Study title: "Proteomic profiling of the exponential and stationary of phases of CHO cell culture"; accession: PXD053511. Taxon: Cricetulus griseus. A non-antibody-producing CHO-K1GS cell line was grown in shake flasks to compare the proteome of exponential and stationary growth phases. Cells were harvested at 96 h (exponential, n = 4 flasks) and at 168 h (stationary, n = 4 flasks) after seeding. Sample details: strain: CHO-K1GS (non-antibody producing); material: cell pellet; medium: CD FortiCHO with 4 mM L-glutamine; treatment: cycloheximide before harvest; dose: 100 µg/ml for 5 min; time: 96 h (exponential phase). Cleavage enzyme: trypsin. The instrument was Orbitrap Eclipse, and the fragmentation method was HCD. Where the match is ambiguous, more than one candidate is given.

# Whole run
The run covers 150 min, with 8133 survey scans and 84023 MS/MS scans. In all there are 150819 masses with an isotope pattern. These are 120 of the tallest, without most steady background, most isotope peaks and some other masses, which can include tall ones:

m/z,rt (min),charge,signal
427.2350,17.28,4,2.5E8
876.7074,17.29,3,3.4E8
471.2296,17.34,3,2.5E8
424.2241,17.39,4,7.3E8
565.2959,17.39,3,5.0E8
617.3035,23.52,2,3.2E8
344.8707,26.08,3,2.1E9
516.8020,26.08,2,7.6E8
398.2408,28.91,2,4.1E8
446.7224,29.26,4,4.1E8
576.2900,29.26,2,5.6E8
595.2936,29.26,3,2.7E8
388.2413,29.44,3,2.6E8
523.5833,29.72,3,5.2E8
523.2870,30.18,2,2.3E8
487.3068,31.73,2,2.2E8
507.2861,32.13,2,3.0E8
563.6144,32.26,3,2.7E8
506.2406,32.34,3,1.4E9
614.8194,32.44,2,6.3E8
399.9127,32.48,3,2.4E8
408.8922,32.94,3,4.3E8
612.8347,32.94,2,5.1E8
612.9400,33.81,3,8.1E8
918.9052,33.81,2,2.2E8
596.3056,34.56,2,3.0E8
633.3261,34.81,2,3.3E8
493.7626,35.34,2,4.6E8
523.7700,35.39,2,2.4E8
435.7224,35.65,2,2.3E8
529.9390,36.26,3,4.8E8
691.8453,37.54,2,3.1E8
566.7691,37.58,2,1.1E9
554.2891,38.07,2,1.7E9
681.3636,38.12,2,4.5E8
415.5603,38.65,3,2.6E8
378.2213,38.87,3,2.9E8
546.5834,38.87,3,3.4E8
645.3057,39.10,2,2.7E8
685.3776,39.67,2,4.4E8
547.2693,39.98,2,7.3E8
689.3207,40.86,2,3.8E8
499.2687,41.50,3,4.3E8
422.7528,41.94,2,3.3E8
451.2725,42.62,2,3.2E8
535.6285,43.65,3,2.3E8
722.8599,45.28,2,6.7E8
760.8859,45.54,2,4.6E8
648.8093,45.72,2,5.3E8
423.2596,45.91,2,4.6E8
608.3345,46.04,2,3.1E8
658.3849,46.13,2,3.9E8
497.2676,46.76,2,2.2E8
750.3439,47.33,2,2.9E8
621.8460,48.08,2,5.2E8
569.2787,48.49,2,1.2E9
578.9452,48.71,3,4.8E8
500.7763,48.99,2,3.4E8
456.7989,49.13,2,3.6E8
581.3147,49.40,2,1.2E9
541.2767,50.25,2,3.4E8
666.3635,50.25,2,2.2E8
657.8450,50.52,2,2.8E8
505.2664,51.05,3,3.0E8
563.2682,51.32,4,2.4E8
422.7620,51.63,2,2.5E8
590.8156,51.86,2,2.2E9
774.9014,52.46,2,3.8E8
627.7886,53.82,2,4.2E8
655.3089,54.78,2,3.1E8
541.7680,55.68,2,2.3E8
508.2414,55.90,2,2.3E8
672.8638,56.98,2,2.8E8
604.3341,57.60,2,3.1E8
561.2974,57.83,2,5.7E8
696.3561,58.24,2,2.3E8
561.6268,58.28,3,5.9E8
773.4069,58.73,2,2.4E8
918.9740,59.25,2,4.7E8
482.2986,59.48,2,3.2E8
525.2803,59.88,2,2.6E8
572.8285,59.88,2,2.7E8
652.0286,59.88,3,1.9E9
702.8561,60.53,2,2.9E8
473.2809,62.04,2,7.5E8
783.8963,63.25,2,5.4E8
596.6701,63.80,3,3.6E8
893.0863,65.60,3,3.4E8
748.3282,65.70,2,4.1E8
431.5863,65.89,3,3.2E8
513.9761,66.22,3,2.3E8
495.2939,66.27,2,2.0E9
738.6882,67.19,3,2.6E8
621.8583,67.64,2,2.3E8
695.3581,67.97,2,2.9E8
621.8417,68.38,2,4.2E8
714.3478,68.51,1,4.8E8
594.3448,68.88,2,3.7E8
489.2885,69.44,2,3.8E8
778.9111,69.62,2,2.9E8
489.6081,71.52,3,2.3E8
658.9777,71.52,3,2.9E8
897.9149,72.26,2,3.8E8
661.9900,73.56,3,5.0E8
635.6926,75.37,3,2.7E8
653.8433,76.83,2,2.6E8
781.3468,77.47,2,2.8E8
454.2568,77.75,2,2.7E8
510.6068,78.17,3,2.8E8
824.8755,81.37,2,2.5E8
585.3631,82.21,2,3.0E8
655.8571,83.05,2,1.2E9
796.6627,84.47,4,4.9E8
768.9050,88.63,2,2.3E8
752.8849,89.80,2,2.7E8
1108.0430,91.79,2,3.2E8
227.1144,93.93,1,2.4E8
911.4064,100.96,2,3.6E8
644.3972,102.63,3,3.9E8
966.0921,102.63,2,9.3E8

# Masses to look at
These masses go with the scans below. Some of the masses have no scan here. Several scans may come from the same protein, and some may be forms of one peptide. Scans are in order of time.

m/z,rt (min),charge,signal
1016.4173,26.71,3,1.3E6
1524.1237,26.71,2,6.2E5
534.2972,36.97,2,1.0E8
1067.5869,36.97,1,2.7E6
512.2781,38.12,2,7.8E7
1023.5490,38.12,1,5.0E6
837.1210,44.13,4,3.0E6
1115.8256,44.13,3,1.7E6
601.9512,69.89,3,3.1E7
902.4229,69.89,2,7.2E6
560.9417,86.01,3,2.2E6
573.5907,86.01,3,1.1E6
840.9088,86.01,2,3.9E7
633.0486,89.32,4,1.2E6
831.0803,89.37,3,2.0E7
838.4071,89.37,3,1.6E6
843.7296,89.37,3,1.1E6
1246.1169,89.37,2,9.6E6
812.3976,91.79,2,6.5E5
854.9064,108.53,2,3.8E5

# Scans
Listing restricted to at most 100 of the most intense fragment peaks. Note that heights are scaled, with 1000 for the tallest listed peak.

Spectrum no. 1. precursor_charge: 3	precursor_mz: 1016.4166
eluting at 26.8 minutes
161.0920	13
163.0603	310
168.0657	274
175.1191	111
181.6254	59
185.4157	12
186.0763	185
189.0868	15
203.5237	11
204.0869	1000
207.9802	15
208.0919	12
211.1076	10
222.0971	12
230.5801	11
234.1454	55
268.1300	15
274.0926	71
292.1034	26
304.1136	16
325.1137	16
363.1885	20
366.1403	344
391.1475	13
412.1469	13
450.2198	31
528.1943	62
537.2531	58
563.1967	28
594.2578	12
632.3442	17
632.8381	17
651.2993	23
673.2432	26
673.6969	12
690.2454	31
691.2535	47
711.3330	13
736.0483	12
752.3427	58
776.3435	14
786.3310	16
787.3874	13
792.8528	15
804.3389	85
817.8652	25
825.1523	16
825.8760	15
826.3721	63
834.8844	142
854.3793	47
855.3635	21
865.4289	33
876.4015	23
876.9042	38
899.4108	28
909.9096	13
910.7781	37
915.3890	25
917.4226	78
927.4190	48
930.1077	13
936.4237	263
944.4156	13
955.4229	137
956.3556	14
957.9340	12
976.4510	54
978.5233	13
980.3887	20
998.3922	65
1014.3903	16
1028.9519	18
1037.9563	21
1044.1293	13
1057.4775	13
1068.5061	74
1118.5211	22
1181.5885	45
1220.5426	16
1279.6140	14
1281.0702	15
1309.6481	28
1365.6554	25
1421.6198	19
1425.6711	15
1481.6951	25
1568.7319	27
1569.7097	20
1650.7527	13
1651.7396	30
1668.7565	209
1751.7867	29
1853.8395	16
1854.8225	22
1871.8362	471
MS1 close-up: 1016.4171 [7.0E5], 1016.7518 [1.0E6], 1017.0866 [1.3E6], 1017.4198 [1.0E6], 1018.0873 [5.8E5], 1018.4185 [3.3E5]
Annotated peaks: {"161.0920": "a2", "168.0657": "HexNAc-2H2O", "186.0763": "HexNAc-H2O", "189.0868": "b2", "204.0869": "HexNAc", "234.1454": "y2", "304.1136": "b3", "363.1885": "y3", "366.1403": "HexHexNAc", "391.1475": "b4", "450.2198": "y4", "528.1943": "Hex2HexNAc", "537.2531": "y5", "563.1967": "b6", "651.2993": "y6", "673.2432": "b7-H2O", "691.2535": "b7", "752.3427": "y7", "776.3435": "a8", "786.3310": "b8-H2O", "804.3389": "b8", "834.8844": "Y0 2+", "865.4289": "y8", "899.4108": "b9-H2O", "917.4226": "b9", "936.4237": "Y1 2+", "978.5233": "y9", "1037.9563": "Y2 2+", "1365.6554": "y13", "1668.7565": "Y0", "1871.8362": "Y1"}
Candidate peptides:
#1 TSDSGDQLITNSSESK plus an N-glycan near 1378 Da; its composition is open (very likely)

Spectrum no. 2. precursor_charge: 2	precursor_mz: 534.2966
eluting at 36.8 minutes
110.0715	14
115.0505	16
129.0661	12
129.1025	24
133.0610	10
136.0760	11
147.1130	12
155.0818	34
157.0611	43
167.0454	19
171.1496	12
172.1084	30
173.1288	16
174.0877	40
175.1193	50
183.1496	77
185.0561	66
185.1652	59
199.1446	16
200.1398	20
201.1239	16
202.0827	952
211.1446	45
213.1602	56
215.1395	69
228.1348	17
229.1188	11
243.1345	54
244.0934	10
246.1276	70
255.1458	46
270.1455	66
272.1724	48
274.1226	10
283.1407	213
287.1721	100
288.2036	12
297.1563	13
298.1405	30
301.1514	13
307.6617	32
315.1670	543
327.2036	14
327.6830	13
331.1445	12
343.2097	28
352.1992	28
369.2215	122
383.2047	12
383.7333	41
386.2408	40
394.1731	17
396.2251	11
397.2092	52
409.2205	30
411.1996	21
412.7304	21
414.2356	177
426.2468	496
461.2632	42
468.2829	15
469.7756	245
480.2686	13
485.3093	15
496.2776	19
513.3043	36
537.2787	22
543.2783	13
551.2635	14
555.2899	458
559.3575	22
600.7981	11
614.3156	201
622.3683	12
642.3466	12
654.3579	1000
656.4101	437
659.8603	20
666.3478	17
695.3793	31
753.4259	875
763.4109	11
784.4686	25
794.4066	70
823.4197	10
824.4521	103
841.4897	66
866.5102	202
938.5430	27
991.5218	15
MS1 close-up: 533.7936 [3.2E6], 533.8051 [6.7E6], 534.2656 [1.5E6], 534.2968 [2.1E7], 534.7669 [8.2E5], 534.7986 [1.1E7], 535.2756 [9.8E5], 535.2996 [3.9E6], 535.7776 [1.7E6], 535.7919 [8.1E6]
Annotated peaks: {"155.0818": "int(GP)", "171.1496": "int(VV-CO)", "174.0877": "a2", "175.1193": "y1", "185.0561": "b2-NH3", "185.1652": "int(IV-CO)", "199.1446": "int(VV)", "200.1398": "int(NI-CO)", "201.1239": "int(VE-CO)", "202.0827": "b2", "213.1602": "int(IV)", "228.1348": "int(NI)", "229.1188": "int(VE)", "255.1458": "y2-NH3", "272.1724": "y2", "287.1721": "a3", "297.1563": "b3-H2O", "298.1405": "b3-NH3", "315.1670": "b3", "327.2036": "int(NIV)", "327.6830": "y6 2+", "352.1992": "y3-NH3", "369.2215": "y3", "386.2408": "a4", "396.2251": "b4-H2O", "397.2092": "b4-NH3", "409.2205": "y4-NH3", "414.2356": "b4", "426.2468": "y4", "485.3093": "a5", "496.2776": "b5-NH3", "513.3043": "b5", "537.2787": "y5-H2O", "555.2899": "y5", "642.3466": "b6", "654.3579": "y6", "753.4259": "y7", "866.5102": "y8"}
Candidate peptides:
#1 SNIVVEGPPR (near certain)
Looks chimeric with: GAPGQPGTILR/2 at m/z 533.80, with b2 129.0661, b4 283.1407, y2 288.2036, b5 411.1996, y5 559.3575, y6 656.4101, y7 784.4686, y8 841.4897, y9 938.5430

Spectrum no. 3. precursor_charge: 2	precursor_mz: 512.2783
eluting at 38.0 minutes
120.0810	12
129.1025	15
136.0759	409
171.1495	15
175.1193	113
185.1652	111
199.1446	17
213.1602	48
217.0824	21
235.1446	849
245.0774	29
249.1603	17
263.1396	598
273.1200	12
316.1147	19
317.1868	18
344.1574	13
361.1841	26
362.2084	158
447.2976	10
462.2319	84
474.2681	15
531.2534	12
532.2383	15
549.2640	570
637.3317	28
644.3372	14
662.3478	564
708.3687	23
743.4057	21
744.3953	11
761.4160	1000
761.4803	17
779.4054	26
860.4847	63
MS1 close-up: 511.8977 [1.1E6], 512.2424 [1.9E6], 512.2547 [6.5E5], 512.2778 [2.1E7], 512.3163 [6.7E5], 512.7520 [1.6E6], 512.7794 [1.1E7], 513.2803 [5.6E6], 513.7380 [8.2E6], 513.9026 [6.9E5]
Annotated peaks: {"136.0759": "immonium Y", "171.1495": "int(VV-CO)", "175.1193": "y1", "185.1652": "int(VI-CO)", "199.1446": "int(VV)", "213.1602": "int(VI)", "235.1446": "a2", "263.1396": "b2", "273.1200": "y2-NH3", "344.1574": "y3-NH3", "361.1841": "y3", "362.2084": "b3", "462.2319": "y4", "531.2534": "y5-H2O", "532.2383": "y5-NH3", "549.2640": "y5", "644.3372": "y6-H2O", "662.3478": "y6", "743.4057": "y7-H2O", "744.3953": "y7-NH3", "761.4160": "y7", "860.4847": "y8"}
Candidate peptides:
#1 YVVISTADR (near certain)

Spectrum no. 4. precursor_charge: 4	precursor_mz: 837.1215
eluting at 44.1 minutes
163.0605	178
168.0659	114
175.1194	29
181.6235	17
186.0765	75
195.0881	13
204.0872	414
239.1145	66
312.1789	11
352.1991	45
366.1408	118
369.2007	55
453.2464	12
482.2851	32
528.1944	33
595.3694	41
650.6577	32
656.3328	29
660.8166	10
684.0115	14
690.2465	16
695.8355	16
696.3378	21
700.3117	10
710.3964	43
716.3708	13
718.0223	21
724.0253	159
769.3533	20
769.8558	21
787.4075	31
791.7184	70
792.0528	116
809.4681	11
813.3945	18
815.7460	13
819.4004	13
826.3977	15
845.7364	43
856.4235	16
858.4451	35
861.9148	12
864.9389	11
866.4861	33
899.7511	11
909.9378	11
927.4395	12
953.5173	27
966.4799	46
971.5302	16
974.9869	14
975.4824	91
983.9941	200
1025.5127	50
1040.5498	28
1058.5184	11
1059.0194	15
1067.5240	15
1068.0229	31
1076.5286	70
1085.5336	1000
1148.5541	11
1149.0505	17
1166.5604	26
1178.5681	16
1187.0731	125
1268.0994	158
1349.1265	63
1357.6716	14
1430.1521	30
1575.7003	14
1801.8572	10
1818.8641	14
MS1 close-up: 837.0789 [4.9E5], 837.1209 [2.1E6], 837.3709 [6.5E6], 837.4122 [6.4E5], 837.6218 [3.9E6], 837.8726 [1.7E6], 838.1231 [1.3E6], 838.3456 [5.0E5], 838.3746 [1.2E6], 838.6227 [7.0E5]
Annotated peaks: {"168.0659": "HexNAc-2H2O", "175.1194": "y1", "186.0765": "HexNAc-H2O", "195.0881": "int(GH)", "204.0872": "HexNAc", "239.1145": "b2", "312.1789": "y2", "352.1991": "b3", "366.1408": "HexHexNAc", "369.2007": "y3", "453.2464": "b4", "482.2851": "y4", "528.1944": "Hex2HexNAc", "595.3694": "y5", "656.3328": "Y0 3+", "700.3117": "b6", "710.3964": "y6", "724.0253": "Y1 3+", "791.7184": "Y2 3+", "792.0528": "Y2 3+ M+1", "809.4681": "y7", "813.3945": "b7", "819.4004": "b16-H2O 2+", "845.7364": "Y3 3+", "856.4235": "y16-NH3 2+", "864.9389": "y16 2+", "866.4861": "y8", "899.7511": "Y4 3+", "927.4395": "b8", "953.5173": "y9", "983.9941": "Y0 2+", "1040.5498": "y10", "1085.5336": "Y1 2+", "1187.0731": "Y2 2+", "1268.0994": "Y3 2+", "1349.1265": "Y4 2+", "1430.1521": "Y5 2+"}
Candidate peptides:
#1 THLTC(cam)SLN(HexNAc2Hex6)SSGVDIIGHR (very likely)

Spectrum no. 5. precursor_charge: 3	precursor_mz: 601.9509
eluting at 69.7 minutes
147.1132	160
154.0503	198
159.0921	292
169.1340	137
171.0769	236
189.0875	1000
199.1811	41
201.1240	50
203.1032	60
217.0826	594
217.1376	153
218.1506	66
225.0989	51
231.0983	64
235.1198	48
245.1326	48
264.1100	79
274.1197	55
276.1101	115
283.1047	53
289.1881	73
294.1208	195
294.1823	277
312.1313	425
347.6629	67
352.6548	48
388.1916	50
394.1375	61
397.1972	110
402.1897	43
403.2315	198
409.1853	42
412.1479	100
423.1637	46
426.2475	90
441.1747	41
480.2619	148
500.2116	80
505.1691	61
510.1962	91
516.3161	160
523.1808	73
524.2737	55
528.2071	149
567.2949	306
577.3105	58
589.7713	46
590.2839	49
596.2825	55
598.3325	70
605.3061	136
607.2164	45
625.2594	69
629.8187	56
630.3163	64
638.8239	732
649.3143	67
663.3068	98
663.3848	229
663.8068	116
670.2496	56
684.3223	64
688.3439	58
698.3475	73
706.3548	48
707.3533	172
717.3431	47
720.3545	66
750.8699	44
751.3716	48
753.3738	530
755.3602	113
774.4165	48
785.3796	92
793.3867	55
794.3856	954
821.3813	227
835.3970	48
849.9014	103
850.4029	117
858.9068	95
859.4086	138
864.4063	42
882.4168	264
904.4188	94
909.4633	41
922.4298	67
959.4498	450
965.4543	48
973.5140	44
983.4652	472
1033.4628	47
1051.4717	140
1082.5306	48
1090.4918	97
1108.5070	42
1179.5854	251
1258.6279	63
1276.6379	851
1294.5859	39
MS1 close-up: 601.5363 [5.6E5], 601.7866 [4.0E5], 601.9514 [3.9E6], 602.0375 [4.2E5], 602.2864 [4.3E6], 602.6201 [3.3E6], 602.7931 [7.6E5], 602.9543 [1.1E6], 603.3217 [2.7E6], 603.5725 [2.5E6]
Annotated peaks: {"147.1132": "y1", "159.0921": "immonium W", "189.0875": "a2", "201.1240": "int(VT)", "203.1032": "int(TE-CO)", "217.0826": "b2", "225.0989": "int(SH)", "231.0983": "int(TE)", "235.1198": "int(HP)", "274.1197": "int(WS)", "294.1208": "int(SSH-H2O)", "294.1823": "y2", "312.1313": "int(SSH)", "352.6548": "b7-H2O 2+", "402.1897": "b8-H2O 2+", "409.1853": "int(SSHP)", "441.1747": "int(ESSH)", "480.2619": "y3", "500.2116": "a5", "510.1962": "b5-H2O", "524.2737": "int(PPVTE)", "528.2071": "b5", "567.2949": "y4", "625.2594": "b6", "629.8187": "y10-H2O 2+", "630.3163": "y10-NH3 2+", "638.8239": "y10 2+", "698.3475": "y11-H2O 2+", "707.3533": "y11 2+", "750.8699": "y12 2+", "751.3716": "y12 2+ M+1", "753.3738": "y5", "785.3796": "y13-H2O 2+", "793.3867": "a8", "794.3856": "y13 2+", "821.3813": "b8", "849.9014": "y14-H2O 2+", "850.4029": "y14-H2O 2+ M+1", "858.9068": "y14 2+", "859.4086": "y14 2+ M+1", "864.4063": "y6-H2O", "882.4168": "y6", "904.4188": "b9-H2O", "922.4298": "b9", "965.4543": "y7-H2O", "983.4652": "y7", "1033.4628": "b10-H2O", "1051.4717": "b10", "1082.5306": "y8", "1179.5854": "y9", "1258.6279": "y10-H2O", "1276.6379": "y10"}
Candidate peptides:
#1 SESSHPPVTEWSWFK (near certain)
Looks chimeric with: LMGFASFDSTK/2 at m/z 602.29, with b2 245.1326, y6 684.3223, y7 755.3602, y9 959.4498, y10 1090.4918

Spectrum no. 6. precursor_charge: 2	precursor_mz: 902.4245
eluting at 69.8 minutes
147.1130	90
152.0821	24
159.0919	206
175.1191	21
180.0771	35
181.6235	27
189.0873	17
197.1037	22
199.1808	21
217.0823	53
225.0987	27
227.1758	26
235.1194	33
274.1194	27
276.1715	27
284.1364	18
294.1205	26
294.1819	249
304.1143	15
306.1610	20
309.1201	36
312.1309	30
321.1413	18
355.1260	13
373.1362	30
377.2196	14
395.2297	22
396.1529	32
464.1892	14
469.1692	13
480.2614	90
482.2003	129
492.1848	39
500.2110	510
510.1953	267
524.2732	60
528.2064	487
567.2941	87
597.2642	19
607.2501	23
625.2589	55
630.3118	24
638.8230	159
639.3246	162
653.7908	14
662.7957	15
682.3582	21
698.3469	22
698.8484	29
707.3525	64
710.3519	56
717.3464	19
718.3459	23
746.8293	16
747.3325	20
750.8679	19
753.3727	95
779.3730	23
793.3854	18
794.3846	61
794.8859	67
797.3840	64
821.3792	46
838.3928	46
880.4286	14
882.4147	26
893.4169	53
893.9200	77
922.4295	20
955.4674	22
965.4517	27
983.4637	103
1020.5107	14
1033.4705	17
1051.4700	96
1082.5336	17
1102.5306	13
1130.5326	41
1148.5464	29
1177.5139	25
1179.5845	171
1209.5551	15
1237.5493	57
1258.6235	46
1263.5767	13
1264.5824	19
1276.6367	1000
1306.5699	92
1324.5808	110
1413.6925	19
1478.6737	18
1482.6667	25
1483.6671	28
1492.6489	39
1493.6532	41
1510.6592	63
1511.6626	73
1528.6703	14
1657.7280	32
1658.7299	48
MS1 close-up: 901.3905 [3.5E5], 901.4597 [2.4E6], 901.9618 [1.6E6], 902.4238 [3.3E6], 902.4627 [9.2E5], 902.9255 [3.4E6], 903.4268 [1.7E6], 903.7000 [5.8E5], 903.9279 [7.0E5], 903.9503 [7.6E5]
Same neutral mass as scan 5, at another charge and at about the same time. The peaks in common include that scan's y7, y8, y9, y10, y10 2+, y11 2+, y12 2+ and y13 2+.
Annotated peaks: {"147.1130": "y1", "159.0919": "immonium W", "189.0873": "a2", "197.1037": "int(SH-CO)", "217.0823": "b2", "225.0987": "int(SH)", "235.1194": "int(HP)", "274.1194": "int(WS)", "276.1715": "y2-H2O", "294.1205": "int(SSH-H2O)", "294.1819": "y2", "304.1143": "b3", "312.1309": "int(SSH)", "373.1362": "b4-H2O", "395.2297": "int(PPVT)", "480.2614": "y3", "500.2110": "a5", "510.1953": "b5-H2O", "524.2732": "int(PPVTE)", "528.2064": "b5", "567.2941": "y4", "597.2642": "a6", "607.2501": "b6-H2O", "625.2589": "b6", "630.3118": "y10-NH3 2+", "638.8230": "y10 2+", "639.3246": "y10 2+ M+1", "653.7908": "b12-H2O 2+", "662.7957": "b12 2+", "698.3469": "y11-H2O 2+", "698.8484": "y11-H2O 2+ M+1", "707.3525": "y11 2+", "710.3519": "int(PPVTEW)", "746.8293": "b13-H2O 2+", "747.3325": "b13-H2O 2+ M+1", "750.8679": "y12 2+", "753.3727": "y5", "793.3854": "a8", "794.3846": "y13 2+", "794.8859": "y13 2+ M+1", "821.3792": "b8", "882.4147": "y6", "893.4169": "prec-H2O 2+", "893.9200": "prec-H2O 2+ M+1", "922.4295": "b9", "965.4517": "y7-H2O", "983.4637": "y7", "1051.4700": "b10", "1082.5336": "y8", "1179.5845": "y9", "1209.5551": "a11", "1237.5493": "b11", "1258.6235": "y10-H2O", "1276.6367": "y10", "1306.5699": "b12-H2O", "1324.5808": "b12", "1413.6925": "y11", "1482.6667": "a13", "1483.6671": "a13 M+1", "1492.6489": "b13-H2O", "1493.6532": "b13-H2O M+1", "1510.6592": "b13", "1511.6626": "b13 M+1", "1657.7280": "b14", "1658.7299": "b14 M+1"}
Candidate peptides:
#1 SESSHPPVTEWSWFK (near certain)

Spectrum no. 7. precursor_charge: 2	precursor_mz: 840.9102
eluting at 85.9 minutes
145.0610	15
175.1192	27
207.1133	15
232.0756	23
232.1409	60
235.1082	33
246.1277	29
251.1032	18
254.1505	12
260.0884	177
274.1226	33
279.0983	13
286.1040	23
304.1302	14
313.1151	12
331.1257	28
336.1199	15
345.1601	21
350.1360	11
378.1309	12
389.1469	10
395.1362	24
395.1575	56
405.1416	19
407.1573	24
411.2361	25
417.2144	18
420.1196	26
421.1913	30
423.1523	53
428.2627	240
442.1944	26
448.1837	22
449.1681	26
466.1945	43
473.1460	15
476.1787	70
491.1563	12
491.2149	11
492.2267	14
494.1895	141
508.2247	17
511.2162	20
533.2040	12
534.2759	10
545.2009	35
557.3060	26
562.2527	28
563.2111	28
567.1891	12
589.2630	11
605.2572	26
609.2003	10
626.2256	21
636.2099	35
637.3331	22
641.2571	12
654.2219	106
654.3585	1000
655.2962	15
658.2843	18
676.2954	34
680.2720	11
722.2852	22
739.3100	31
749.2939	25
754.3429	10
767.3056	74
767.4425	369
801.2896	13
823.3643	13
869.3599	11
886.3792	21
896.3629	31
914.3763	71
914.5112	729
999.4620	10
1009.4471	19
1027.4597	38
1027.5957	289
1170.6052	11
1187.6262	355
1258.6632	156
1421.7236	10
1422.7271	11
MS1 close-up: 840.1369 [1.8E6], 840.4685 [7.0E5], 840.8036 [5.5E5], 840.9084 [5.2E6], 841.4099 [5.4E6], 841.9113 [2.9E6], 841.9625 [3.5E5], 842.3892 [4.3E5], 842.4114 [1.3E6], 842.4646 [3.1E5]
Annotated peaks: {"145.0610": "b2", "175.1192": "y1", "207.1133": "int(YA-CO)", "232.0756": "int(AC(cam))", "232.1409": "y2", "235.1082": "int(YA)", "246.1277": "int(C(cam)I-CO)", "251.1032": "int(DY-CO)", "254.1505": "int(PVG)", "260.0884": "b3", "274.1226": "int(C(cam)I)", "279.0983": "int(DY)", "336.1199": "int(GDY)", "345.1601": "int(AC(cam)I)", "350.1360": "int(DYA)", "395.1362": "int(YAC(cam))", "395.1575": "a4", "405.1416": "b4-H2O", "407.1573": "int(GDYA)", "411.2361": "y4-NH3", "421.1913": "int(C(cam)IF)", "423.1523": "b4", "428.2627": "y4", "466.1945": "a5", "476.1787": "b5-H2O", "492.2267": "int(AC(cam)IF)", "494.1895": "b5", "508.2247": "int(YAC(cam)I)", "534.2759": "int(C(cam)IFL)", "557.3060": "y5", "626.2256": "a6", "636.2099": "b6-H2O", "637.3331": "y6-NH3", "654.2219": "b6", "654.3585": "y6", "739.3100": "a7", "749.2939": "b7-H2O", "767.3056": "b7", "767.4425": "y7", "886.3792": "a8", "896.3629": "b8-H2O", "914.3763": "b8", "914.5112": "y8", "999.4620": "a9", "1009.4471": "b9-H2O", "1027.4597": "b9", "1027.5957": "y9", "1170.6052": "y10-NH3", "1187.6262": "y10", "1258.6632": "y11", "1421.7236": "y12", "1422.7271": "y12 M+1"}
Candidate peptides:
#1 SGDYAC(cam)IFLPEPVGR (near certain)

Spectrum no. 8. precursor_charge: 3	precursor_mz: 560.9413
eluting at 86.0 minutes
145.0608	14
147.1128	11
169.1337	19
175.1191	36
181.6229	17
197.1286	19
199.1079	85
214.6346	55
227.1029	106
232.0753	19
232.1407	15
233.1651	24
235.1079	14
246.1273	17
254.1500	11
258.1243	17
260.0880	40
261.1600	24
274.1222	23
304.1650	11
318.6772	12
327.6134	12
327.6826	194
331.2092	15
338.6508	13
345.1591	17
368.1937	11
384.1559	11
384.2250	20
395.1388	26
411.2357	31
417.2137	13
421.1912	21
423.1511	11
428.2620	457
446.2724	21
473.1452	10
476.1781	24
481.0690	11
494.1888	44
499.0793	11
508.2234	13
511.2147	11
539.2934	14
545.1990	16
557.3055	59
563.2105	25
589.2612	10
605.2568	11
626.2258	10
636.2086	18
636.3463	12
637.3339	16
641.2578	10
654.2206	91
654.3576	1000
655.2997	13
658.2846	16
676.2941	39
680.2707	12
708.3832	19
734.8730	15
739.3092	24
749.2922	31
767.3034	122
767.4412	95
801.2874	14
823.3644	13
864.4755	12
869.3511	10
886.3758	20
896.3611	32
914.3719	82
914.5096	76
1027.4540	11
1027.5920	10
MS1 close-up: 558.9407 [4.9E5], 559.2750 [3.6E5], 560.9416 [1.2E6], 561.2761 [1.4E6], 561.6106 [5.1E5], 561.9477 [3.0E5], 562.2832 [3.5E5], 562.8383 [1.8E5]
The same neutral mass as scan 7, at another charge and at about the same time. Shared peaks include scan 7's y1, y2, y4, y5, y6, y7, y8 and y9.
Annotated peaks: {"145.0608": "b2", "169.1337": "int(PV-CO)", "175.1191": "y1", "197.1286": "int(PV)", "199.1079": "int(PE-CO)", "214.6346": "y4 2+", "227.1029": "int(PE)", "232.0753": "int(AC(cam))", "232.1407": "y2", "233.1651": "int(IF-CO)", "235.1079": "int(YA)", "246.1273": "int(C(cam)I-CO)", "254.1500": "int(PVG)", "260.0880": "b3", "261.1600": "int(IF)", "274.1222": "int(C(cam)I)", "318.6772": "y6-H2O 2+", "327.6826": "y6 2+", "331.2092": "y3", "345.1591": "int(AC(cam)I)", "384.2250": "y7 2+", "395.1388": "int(YAC(cam))", "411.2357": "y4-NH3", "421.1912": "int(C(cam)IF)", "423.1511": "b4", "428.2620": "y4", "476.1781": "b5-H2O", "494.1888": "b5", "508.2234": "int(YAC(cam)I)", "539.2934": "y5-H2O", "557.3055": "y5", "626.2258": "a6", "636.2086": "b6-H2O", "636.3463": "y6-H2O", "637.3339": "y6-NH3", "654.2206": "b6", "654.3576": "y6", "739.3092": "a7", "749.2922": "b7-H2O", "767.3034": "b7", "767.4412": "y7", "886.3758": "a8", "896.3611": "b8-H2O", "914.3719": "b8", "914.5096": "y8", "1027.4540": "b9", "1027.5920": "y9"}
Candidate peptides:
#1 SGDYAC(cam)IFLPEPVGR (near certain)

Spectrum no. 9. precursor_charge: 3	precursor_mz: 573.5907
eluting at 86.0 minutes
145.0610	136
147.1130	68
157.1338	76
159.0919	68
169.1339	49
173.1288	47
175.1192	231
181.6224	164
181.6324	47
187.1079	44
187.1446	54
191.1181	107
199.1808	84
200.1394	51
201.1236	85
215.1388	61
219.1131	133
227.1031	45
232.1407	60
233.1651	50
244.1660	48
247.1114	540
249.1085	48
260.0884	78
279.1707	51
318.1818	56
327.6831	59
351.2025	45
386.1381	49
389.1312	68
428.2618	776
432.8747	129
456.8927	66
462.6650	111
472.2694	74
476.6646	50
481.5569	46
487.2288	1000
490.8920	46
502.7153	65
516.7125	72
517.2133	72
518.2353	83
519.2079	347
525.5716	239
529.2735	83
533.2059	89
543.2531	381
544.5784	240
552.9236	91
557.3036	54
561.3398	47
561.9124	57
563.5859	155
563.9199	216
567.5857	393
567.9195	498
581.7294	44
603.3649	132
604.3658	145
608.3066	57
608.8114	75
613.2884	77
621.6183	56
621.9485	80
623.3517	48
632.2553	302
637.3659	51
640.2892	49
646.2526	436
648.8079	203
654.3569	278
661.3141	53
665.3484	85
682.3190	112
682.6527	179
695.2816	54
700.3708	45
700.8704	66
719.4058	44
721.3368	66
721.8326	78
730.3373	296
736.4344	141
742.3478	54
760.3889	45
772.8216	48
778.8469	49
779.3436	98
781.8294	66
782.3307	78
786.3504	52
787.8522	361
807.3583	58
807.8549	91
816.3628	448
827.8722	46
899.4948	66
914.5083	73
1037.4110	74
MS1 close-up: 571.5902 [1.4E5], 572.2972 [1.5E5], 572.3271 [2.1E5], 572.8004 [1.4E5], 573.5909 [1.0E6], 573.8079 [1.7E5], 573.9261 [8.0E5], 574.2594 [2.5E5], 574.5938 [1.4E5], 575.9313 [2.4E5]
Annotated peaks: -
Candidate peptides: not identified

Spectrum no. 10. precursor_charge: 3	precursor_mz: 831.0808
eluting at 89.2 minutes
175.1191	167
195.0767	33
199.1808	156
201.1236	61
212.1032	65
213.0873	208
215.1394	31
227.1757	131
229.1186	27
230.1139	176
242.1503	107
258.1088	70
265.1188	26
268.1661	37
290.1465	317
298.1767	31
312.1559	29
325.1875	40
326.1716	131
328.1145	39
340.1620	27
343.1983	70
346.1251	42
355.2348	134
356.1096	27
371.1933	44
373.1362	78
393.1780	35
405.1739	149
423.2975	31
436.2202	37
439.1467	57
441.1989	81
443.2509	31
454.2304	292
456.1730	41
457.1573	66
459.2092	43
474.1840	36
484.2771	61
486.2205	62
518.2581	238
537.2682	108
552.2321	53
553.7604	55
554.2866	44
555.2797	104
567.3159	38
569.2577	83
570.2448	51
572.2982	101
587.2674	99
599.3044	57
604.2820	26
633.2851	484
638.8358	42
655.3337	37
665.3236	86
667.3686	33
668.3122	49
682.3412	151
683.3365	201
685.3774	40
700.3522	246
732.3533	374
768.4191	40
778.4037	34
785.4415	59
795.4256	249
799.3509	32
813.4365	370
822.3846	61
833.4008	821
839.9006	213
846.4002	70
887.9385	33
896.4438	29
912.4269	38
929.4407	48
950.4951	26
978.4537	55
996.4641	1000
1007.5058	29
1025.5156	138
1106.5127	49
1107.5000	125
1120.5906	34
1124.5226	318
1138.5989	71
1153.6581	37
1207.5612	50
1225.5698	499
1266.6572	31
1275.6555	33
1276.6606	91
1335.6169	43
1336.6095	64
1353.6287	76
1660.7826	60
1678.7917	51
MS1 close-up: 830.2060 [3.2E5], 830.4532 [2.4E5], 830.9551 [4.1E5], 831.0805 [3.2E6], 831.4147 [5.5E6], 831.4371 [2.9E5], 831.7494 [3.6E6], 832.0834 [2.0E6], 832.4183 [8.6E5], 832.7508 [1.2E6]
Annotated peaks: {"175.1191": "y1", "199.1808": "a2", "201.1236": "int(TV)", "212.1032": "int(QT-H2O)", "213.0873": "int(PD)", "215.1394": "int(TL)", "227.1757": "b2", "229.1186": "int(DL)", "230.1139": "int(QT)", "242.1503": "int(LQ)", "258.1088": "int(QE)", "265.1188": "int(YT)", "290.1465": "y2", "325.1875": "int(LQT-H2O)", "326.1716": "int(LPD)", "328.1145": "int(EDT-H2O)", "343.1983": "int(LQT)", "346.1251": "int(EDT)", "355.2348": "b3", "371.1933": "int(LQE)", "373.1362": "int(QED)", "393.1780": "int(TQY)", "405.1739": "y3", "454.2304": "int(PDLQ)", "459.2092": "int(EDTL)", "474.1840": "int(QEDT)", "484.2771": "b4", "486.2205": "int(LQED)", "518.2581": "y4", "553.7604": "y9-H2O 2+", "555.2797": "int(PDLQT)", "599.3044": "b5", "604.2820": "y10-H2O 2+", "633.2851": "y5", "668.3122": "y11-H2O 2+", "682.3412": "b6-H2O", "683.3365": "int(PDLQTQ)", "700.3522": "b6", "732.3533": "y6", "785.4415": "a7", "795.4256": "b7-H2O", "813.4365": "b7", "833.4008": "y7", "839.9006": "y14 2+", "896.4438": "y15 2+", "978.4537": "y8-H2O", "996.4641": "y8", "1007.5058": "b9-H2O", "1025.5156": "b9", "1106.5127": "y9-H2O", "1107.5000": "y9-NH3", "1120.5906": "b10-H2O", "1124.5226": "y9", "1138.5989": "b10", "1207.5612": "y10-H2O", "1225.5698": "y10", "1266.6572": "b11", "1335.6169": "y11-H2O", "1336.6095": "y11-NH3", "1353.6287": "y11", "1660.7826": "y14-H2O", "1678.7917": "y14"}
Candidate peptides:
#1 ILQEDTLPDLQTQYTVDIDDR (near certain)

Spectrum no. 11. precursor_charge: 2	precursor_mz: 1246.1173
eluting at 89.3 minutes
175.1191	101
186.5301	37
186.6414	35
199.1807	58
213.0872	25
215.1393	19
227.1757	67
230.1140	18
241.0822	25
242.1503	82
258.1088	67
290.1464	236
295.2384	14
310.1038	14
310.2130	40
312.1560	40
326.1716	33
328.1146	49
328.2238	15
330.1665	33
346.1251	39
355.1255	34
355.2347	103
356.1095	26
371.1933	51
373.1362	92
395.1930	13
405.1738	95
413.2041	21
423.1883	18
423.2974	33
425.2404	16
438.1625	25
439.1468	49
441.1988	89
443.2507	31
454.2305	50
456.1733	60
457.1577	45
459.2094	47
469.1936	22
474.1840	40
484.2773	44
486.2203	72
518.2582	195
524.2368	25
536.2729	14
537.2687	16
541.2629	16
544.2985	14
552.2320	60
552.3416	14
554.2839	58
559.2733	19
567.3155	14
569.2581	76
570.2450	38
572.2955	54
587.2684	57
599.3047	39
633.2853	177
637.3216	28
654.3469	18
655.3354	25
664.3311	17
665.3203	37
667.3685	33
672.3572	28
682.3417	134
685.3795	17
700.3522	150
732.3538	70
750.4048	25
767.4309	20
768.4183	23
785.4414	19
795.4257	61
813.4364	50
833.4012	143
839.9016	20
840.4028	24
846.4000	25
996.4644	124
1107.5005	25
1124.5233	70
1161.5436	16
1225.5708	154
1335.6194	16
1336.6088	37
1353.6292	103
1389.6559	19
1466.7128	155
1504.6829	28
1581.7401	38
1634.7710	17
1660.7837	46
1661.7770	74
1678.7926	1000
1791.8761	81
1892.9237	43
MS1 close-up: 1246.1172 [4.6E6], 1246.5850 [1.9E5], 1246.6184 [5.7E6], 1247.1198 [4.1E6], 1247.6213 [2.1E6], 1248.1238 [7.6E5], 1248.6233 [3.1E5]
The same neutral mass as scan 10, in a different charge state and at about the same time. Shared peaks include that scan's y6, y7, y8, y9, y10, y11, y14 and y14 2+.
Annotated peaks: {"175.1191": "y1", "199.1807": "a2", "213.0872": "int(PD)", "215.1393": "int(TL)", "227.1757": "b2", "230.1140": "int(QT)", "242.1503": "int(LQ)", "258.1088": "int(QE)", "290.1464": "y2", "312.1560": "int(DTL-H2O)", "326.1716": "int(LPD)", "328.1146": "int(EDT-H2O)", "330.1665": "int(DTL)", "346.1251": "int(EDT)", "355.1255": "int(QED-H2O)", "355.2347": "b3", "371.1933": "int(LQE)", "373.1362": "int(QED)", "405.1738": "y3", "454.2305": "int(PDLQ)", "459.2094": "int(EDTL)", "474.1840": "int(QEDT)", "484.2773": "b4", "486.2203": "int(LQED)", "518.2582": "y4", "599.3047": "b5", "633.2853": "y5", "672.3572": "a6", "682.3417": "b6-H2O", "700.3522": "b6", "732.3538": "y6", "785.4414": "a7", "795.4257": "b7-H2O", "813.4364": "b7", "833.4012": "y7", "839.9016": "y14 2+", "840.4028": "y14 2+ M+1", "996.4644": "y8", "1107.5005": "y9-NH3", "1124.5233": "y9", "1225.5708": "y10", "1335.6194": "y11-H2O", "1336.6088": "y11-NH3", "1353.6292": "y11", "1466.7128": "y12", "1581.7401": "y13", "1660.7837": "y14-H2O", "1661.7770": "y14-NH3", "1678.7926": "y14", "1791.8761": "y15", "1892.9237": "y16"}
Candidate peptides:
#1 ILQEDTLPDLQTQYTVDIDDR (near certain)

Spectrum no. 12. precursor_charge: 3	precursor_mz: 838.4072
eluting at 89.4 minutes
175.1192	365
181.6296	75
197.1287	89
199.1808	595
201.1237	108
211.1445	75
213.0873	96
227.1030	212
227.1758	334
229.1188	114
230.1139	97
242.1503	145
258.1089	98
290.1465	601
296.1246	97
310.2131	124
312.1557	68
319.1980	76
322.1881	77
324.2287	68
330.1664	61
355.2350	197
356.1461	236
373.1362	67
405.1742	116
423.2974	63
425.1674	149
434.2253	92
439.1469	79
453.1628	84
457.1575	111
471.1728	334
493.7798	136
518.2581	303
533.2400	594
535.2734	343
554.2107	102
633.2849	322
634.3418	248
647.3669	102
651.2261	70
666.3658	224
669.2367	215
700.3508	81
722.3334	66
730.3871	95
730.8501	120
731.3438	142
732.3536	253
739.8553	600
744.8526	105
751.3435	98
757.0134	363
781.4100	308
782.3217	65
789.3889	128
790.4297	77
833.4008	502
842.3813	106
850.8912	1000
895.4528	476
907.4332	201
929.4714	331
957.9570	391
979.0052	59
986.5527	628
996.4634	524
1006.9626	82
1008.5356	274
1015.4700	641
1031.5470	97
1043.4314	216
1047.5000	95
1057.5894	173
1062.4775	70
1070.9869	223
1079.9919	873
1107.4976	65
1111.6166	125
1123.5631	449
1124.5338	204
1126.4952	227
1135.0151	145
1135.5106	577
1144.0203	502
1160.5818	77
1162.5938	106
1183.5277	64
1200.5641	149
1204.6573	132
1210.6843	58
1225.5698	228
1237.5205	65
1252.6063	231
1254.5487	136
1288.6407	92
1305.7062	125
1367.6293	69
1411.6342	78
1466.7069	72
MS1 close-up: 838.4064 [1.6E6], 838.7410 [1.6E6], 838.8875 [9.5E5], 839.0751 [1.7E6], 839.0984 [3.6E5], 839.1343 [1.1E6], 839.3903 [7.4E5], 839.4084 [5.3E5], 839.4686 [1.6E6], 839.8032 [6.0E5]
Relative to scan 10, the neutral mass is about 21.98 Da heavier. The peaks in common include that scan's y2, y3, y4, y5, y6, y7, y8 and y10. Shifted by that mass, divided by the ion's charge: that scan's b9 to 1047.5000, b10 to 1160.5818, b11 to 1288.6407, y14 2+ to 850.8912, y15 2+ to 907.4332.
Annotated peaks: {"175.1192": "y1", "199.1808": "a2", "201.1237": "int(TV)", "211.1445": "int(LP)", "227.1758": "b2", "229.1188": "int(DI)", "230.1139": "int(QT)", "242.1503": "int(LQ)", "258.1089": "int(QE)", "290.1465": "y2", "312.1557": "int(DTL-H2O)", "330.1664": "int(DTL)", "355.2350": "b3", "373.1362": "int(QED)", "405.1742": "y3", "518.2581": "y4", "633.2849": "y5", "700.3508": "b6", "732.3536": "y6", "833.4008": "y7", "842.3813": "y14-NH3 2+", "850.8912": "y14 2+", "907.4332": "y15 2+", "957.9570": "y16 2+", "996.4634": "y8", "1006.9626": "y17-NH3 2+", "1015.4700": "y17 2+", "1047.5000": "b9", "1070.9869": "y18-H2O 2+", "1079.9919": "y18 2+", "1107.4976": "y9-NH3", "1135.0151": "y19-H2O 2+", "1135.5106": "y19-NH3 2+", "1144.0203": "y19 2+", "1160.5818": "b10", "1200.5641": "y20 2+", "1225.5698": "y10", "1288.6407": "b11", "1466.7069": "y12"}
Candidate peptides:
#1 ILQEDTLPDLQTQYTVDIDDR with a sodium ion in place of a proton (+21.982 Da) (unlocalised) (very likely)

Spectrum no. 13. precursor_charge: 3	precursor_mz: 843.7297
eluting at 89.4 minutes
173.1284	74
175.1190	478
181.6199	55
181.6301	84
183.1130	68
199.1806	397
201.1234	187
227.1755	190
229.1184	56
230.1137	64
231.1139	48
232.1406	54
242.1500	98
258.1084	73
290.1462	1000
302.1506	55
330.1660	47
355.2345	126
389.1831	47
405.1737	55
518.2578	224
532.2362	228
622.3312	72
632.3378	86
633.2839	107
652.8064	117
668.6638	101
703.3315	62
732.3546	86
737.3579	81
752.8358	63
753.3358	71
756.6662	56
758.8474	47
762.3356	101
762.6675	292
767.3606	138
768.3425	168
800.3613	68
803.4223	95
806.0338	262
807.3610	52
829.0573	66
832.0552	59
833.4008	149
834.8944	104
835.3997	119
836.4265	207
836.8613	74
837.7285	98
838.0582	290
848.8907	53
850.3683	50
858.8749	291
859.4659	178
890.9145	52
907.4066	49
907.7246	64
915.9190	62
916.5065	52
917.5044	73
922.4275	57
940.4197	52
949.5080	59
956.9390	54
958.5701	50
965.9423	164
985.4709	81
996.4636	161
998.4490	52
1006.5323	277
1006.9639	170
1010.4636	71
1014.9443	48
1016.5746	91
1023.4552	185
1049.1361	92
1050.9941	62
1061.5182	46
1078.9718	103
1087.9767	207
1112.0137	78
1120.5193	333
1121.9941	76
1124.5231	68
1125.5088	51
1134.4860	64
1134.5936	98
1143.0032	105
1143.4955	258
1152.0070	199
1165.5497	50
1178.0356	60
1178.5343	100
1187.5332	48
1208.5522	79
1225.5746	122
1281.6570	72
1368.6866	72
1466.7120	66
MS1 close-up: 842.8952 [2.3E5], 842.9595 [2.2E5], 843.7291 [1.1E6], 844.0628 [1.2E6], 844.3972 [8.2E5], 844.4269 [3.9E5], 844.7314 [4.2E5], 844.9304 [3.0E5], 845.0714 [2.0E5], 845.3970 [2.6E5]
Against scan 10, the neutral mass is about 37.95 Da heavier. The peaks in common include scan 10's y3, y4, y5, y6, y7, y8, y9 and y10. Shifted by that mass, divided by the ion's charge: that scan's y14 2+ to 858.8749.
Annotated peaks: {"173.1284": "int(TV-CO)", "175.1190": "y1", "183.1130": "int(TV-H2O)", "199.1806": "a2", "201.1234": "int(TV)", "227.1755": "b2", "229.1184": "int(DI)", "230.1137": "int(QT)", "242.1500": "int(LQ)", "258.1084": "int(QE)", "290.1462": "y2", "330.1660": "int(DTL)", "355.2345": "b3", "405.1737": "y3", "518.2578": "y4", "633.2839": "y5", "732.3546": "y6", "768.3425": "y19 3+", "806.0338": "y20 3+", "833.4008": "y7", "837.7285": "prec-H2O 3+", "838.0582": "prec-NH3 3+", "850.3683": "y14-NH3 2+", "858.8749": "y14 2+", "956.9390": "y16-H2O 2+", "965.9423": "y16 2+", "996.4636": "y8", "1014.9443": "y17-NH3 2+", "1023.4552": "y17 2+", "1078.9718": "y18-H2O 2+", "1087.9767": "y18 2+", "1124.5231": "y9", "1143.0032": "y19-H2O 2+", "1143.4955": "y19-NH3 2+", "1152.0070": "y19 2+", "1208.5522": "y20 2+", "1225.5746": "y10", "1466.7120": "y12"}
Candidate peptides:
#1 ILQEDTLPDLQTQYTVDIDDR and a calcium ion in place of two protons (+37.947 Da), position not fixed by the fragments (very likely)

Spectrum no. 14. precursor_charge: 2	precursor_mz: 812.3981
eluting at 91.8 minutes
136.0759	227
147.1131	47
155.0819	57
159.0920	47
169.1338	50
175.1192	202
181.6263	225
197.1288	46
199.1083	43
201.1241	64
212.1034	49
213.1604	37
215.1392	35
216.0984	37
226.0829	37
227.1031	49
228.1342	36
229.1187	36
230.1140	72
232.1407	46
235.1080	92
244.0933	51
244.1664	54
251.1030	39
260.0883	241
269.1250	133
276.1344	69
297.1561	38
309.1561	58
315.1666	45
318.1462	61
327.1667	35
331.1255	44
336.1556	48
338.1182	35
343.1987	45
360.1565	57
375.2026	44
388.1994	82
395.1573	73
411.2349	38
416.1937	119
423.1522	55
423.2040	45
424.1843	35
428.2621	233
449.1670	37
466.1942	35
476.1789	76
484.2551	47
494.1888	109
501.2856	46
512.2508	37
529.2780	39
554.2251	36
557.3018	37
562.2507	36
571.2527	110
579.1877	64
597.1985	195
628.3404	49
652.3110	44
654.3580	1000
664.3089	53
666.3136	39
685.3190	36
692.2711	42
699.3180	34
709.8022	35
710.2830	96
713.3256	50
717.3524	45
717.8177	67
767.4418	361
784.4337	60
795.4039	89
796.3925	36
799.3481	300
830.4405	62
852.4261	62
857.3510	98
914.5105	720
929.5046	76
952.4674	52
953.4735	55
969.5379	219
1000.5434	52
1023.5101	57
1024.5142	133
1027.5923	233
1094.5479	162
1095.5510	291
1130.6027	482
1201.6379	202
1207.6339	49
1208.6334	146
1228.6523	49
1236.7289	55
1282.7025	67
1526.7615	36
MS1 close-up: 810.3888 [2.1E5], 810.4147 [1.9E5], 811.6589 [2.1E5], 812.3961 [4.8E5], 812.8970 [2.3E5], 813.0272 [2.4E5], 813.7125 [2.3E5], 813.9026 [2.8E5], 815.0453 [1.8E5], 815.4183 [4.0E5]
Against scan 8, this peptide measures about 57.02 Da lighter. The peaks in common include that scan's y1, y2, y4, y5, y6, y7, y8 and y9. Shifted by that mass: that scan's b6 to 597.1985, b7 to 710.2830, b8 to 857.3510.
Annotated peaks: {"136.0759": "immonium Y", "169.1338": "int(PV-CO)", "175.1192": "y1", "197.1288": "int(PV)", "199.1083": "int(PE-CO)", "227.1031": "int(PE)", "232.1407": "y2", "235.1080": "int(YA)", "260.0883": "b3", "338.1182": "int(YAC)", "395.1573": "a4", "411.2349": "y4-NH3", "423.1522": "b4", "428.2621": "y4", "466.1942": "a5", "476.1789": "b5-H2O", "494.1888": "b5", "557.3018": "y5", "579.1877": "b6-H2O", "597.1985": "b6", "654.3580": "y6", "692.2711": "b7-H2O", "710.2830": "b7", "767.4418": "y7", "857.3510": "b8", "914.5105": "y8", "1027.5923": "y9", "1130.6027": "y10", "1201.6379": "y11"}
Candidate peptides:
#1 SGDYACIFLPEPVGR (near certain)

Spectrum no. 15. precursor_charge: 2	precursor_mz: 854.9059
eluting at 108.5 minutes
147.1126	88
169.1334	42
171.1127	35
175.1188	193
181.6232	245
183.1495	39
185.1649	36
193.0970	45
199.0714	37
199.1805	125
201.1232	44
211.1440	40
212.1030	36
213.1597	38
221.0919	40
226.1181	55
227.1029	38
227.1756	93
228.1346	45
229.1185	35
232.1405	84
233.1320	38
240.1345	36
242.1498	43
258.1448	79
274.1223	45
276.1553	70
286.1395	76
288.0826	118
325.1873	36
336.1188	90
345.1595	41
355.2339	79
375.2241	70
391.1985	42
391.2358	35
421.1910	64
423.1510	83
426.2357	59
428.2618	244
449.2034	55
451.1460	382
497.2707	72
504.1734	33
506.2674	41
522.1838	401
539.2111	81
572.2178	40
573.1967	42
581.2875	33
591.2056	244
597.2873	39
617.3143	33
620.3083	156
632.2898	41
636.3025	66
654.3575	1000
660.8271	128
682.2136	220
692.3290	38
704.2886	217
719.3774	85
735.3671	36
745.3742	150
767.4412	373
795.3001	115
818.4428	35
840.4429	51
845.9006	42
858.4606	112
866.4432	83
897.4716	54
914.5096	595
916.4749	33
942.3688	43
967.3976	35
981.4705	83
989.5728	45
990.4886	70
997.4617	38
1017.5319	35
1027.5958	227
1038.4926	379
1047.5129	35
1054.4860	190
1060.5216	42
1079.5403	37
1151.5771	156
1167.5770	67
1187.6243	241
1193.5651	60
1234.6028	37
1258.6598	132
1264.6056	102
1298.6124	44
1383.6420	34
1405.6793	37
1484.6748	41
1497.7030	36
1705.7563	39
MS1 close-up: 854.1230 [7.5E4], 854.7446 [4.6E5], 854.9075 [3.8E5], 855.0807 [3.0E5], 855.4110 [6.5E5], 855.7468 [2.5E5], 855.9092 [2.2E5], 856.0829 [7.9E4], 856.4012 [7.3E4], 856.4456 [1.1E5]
Against scan 7, this peptide measures about 27.99 Da heavier. Recurring here: scan 7's y2, y4, y6, y7, y8, y9, y10 and y11. Moved by the same mass: that scan's b3 to 288.0826, b4 to 451.1460, b5 to 522.1838, b6 to 682.2136, b7 to 795.3001.
Annotated peaks: {"175.1188": "y1", "183.1495": "int(LP-CO)", "211.1440": "int(LP)", "227.1029": "int(PE)", "232.1405": "y2", "274.1223": "int(C(cam)I)", "288.0826": "b3", "336.1188": "int(GDY)", "345.1595": "int(AC(cam)I)", "421.1910": "int(C(cam)IF)", "423.1510": "a4", "428.2618": "y4", "451.1460": "b4", "504.1734": "b5-H2O", "522.1838": "b5", "654.3575": "y6", "682.2136": "b6", "767.4412": "y7", "795.3001": "b7", "845.9006": "prec-H2O 2+", "914.5096": "y8", "942.3688": "b8", "1027.5958": "y9", "1187.6243": "y10", "1258.6598": "y11"}
Candidate peptides:
#1 (fo)-SGDYAC(cam)IFLPEPVGR (likely)
#2 S(fo)GDYAC(cam)IFLPEPVGR (long shot)

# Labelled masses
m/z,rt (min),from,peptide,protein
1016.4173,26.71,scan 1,TSDSGDQLITNSSESK carrying about 1378 Da of N-glycan of unsettled composition,BSG
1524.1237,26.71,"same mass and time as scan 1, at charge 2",TSDSGDQLITNSSESK carrying about 1378 Da of N-glycan of unsettled composition,BSG
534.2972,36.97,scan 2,SNIVVEGPPR,BSG
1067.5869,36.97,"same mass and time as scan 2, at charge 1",SNIVVEGPPR,BSG
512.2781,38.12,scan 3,YVVISTADR,BSG
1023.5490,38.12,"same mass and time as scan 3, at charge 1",YVVISTADR,BSG
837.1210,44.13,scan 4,THLTC(cam)SLN(HexNAc2Hex6)SSGVDIIGHR,BSG
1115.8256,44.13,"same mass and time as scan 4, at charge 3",THLTC(cam)SLN(HexNAc2Hex6)SSGVDIIGHR,BSG
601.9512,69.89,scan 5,SESSHPPVTEWSWFK,BSG
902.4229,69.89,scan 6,SESSHPPVTEWSWFK,BSG
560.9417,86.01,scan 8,SGDYAC(cam)IFLPEPVGR,BSG
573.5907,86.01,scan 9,unlabelled,-
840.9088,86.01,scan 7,SGDYAC(cam)IFLPEPVGR,BSG
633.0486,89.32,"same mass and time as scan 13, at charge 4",ILQEDTLPDLQTQYTVDIDDR + a calcium ion in place of two protons (+37.947 Da) (site open),BSG
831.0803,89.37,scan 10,ILQEDTLPDLQTQYTVDIDDR,BSG
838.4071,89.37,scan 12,ILQEDTLPDLQTQYTVDIDDR with a sodium ion in place of a proton (+21.982 Da); the site is not settled,BSG
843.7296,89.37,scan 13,"ILQEDTLPDLQTQYTVDIDDR, carrying a calcium ion in place of two protons (+37.947 Da) at an undetermined site",BSG
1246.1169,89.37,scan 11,ILQEDTLPDLQTQYTVDIDDR,BSG
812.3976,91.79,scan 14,SGDYACIFLPEPVGR,BSG
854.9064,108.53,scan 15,(fo)-SGDYAC(cam)IFLPEPVGR (site uncertain),BSG

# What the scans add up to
- Scans 1, 2, 3, 4, 5, 6, 7, 8, 10, 11, 12, 13, 14 and 15: 7 peptides of Basigin (BSG, Q99PA3). These scans cover residues 16-33, 40-85 and 107-146 of its 249 residues.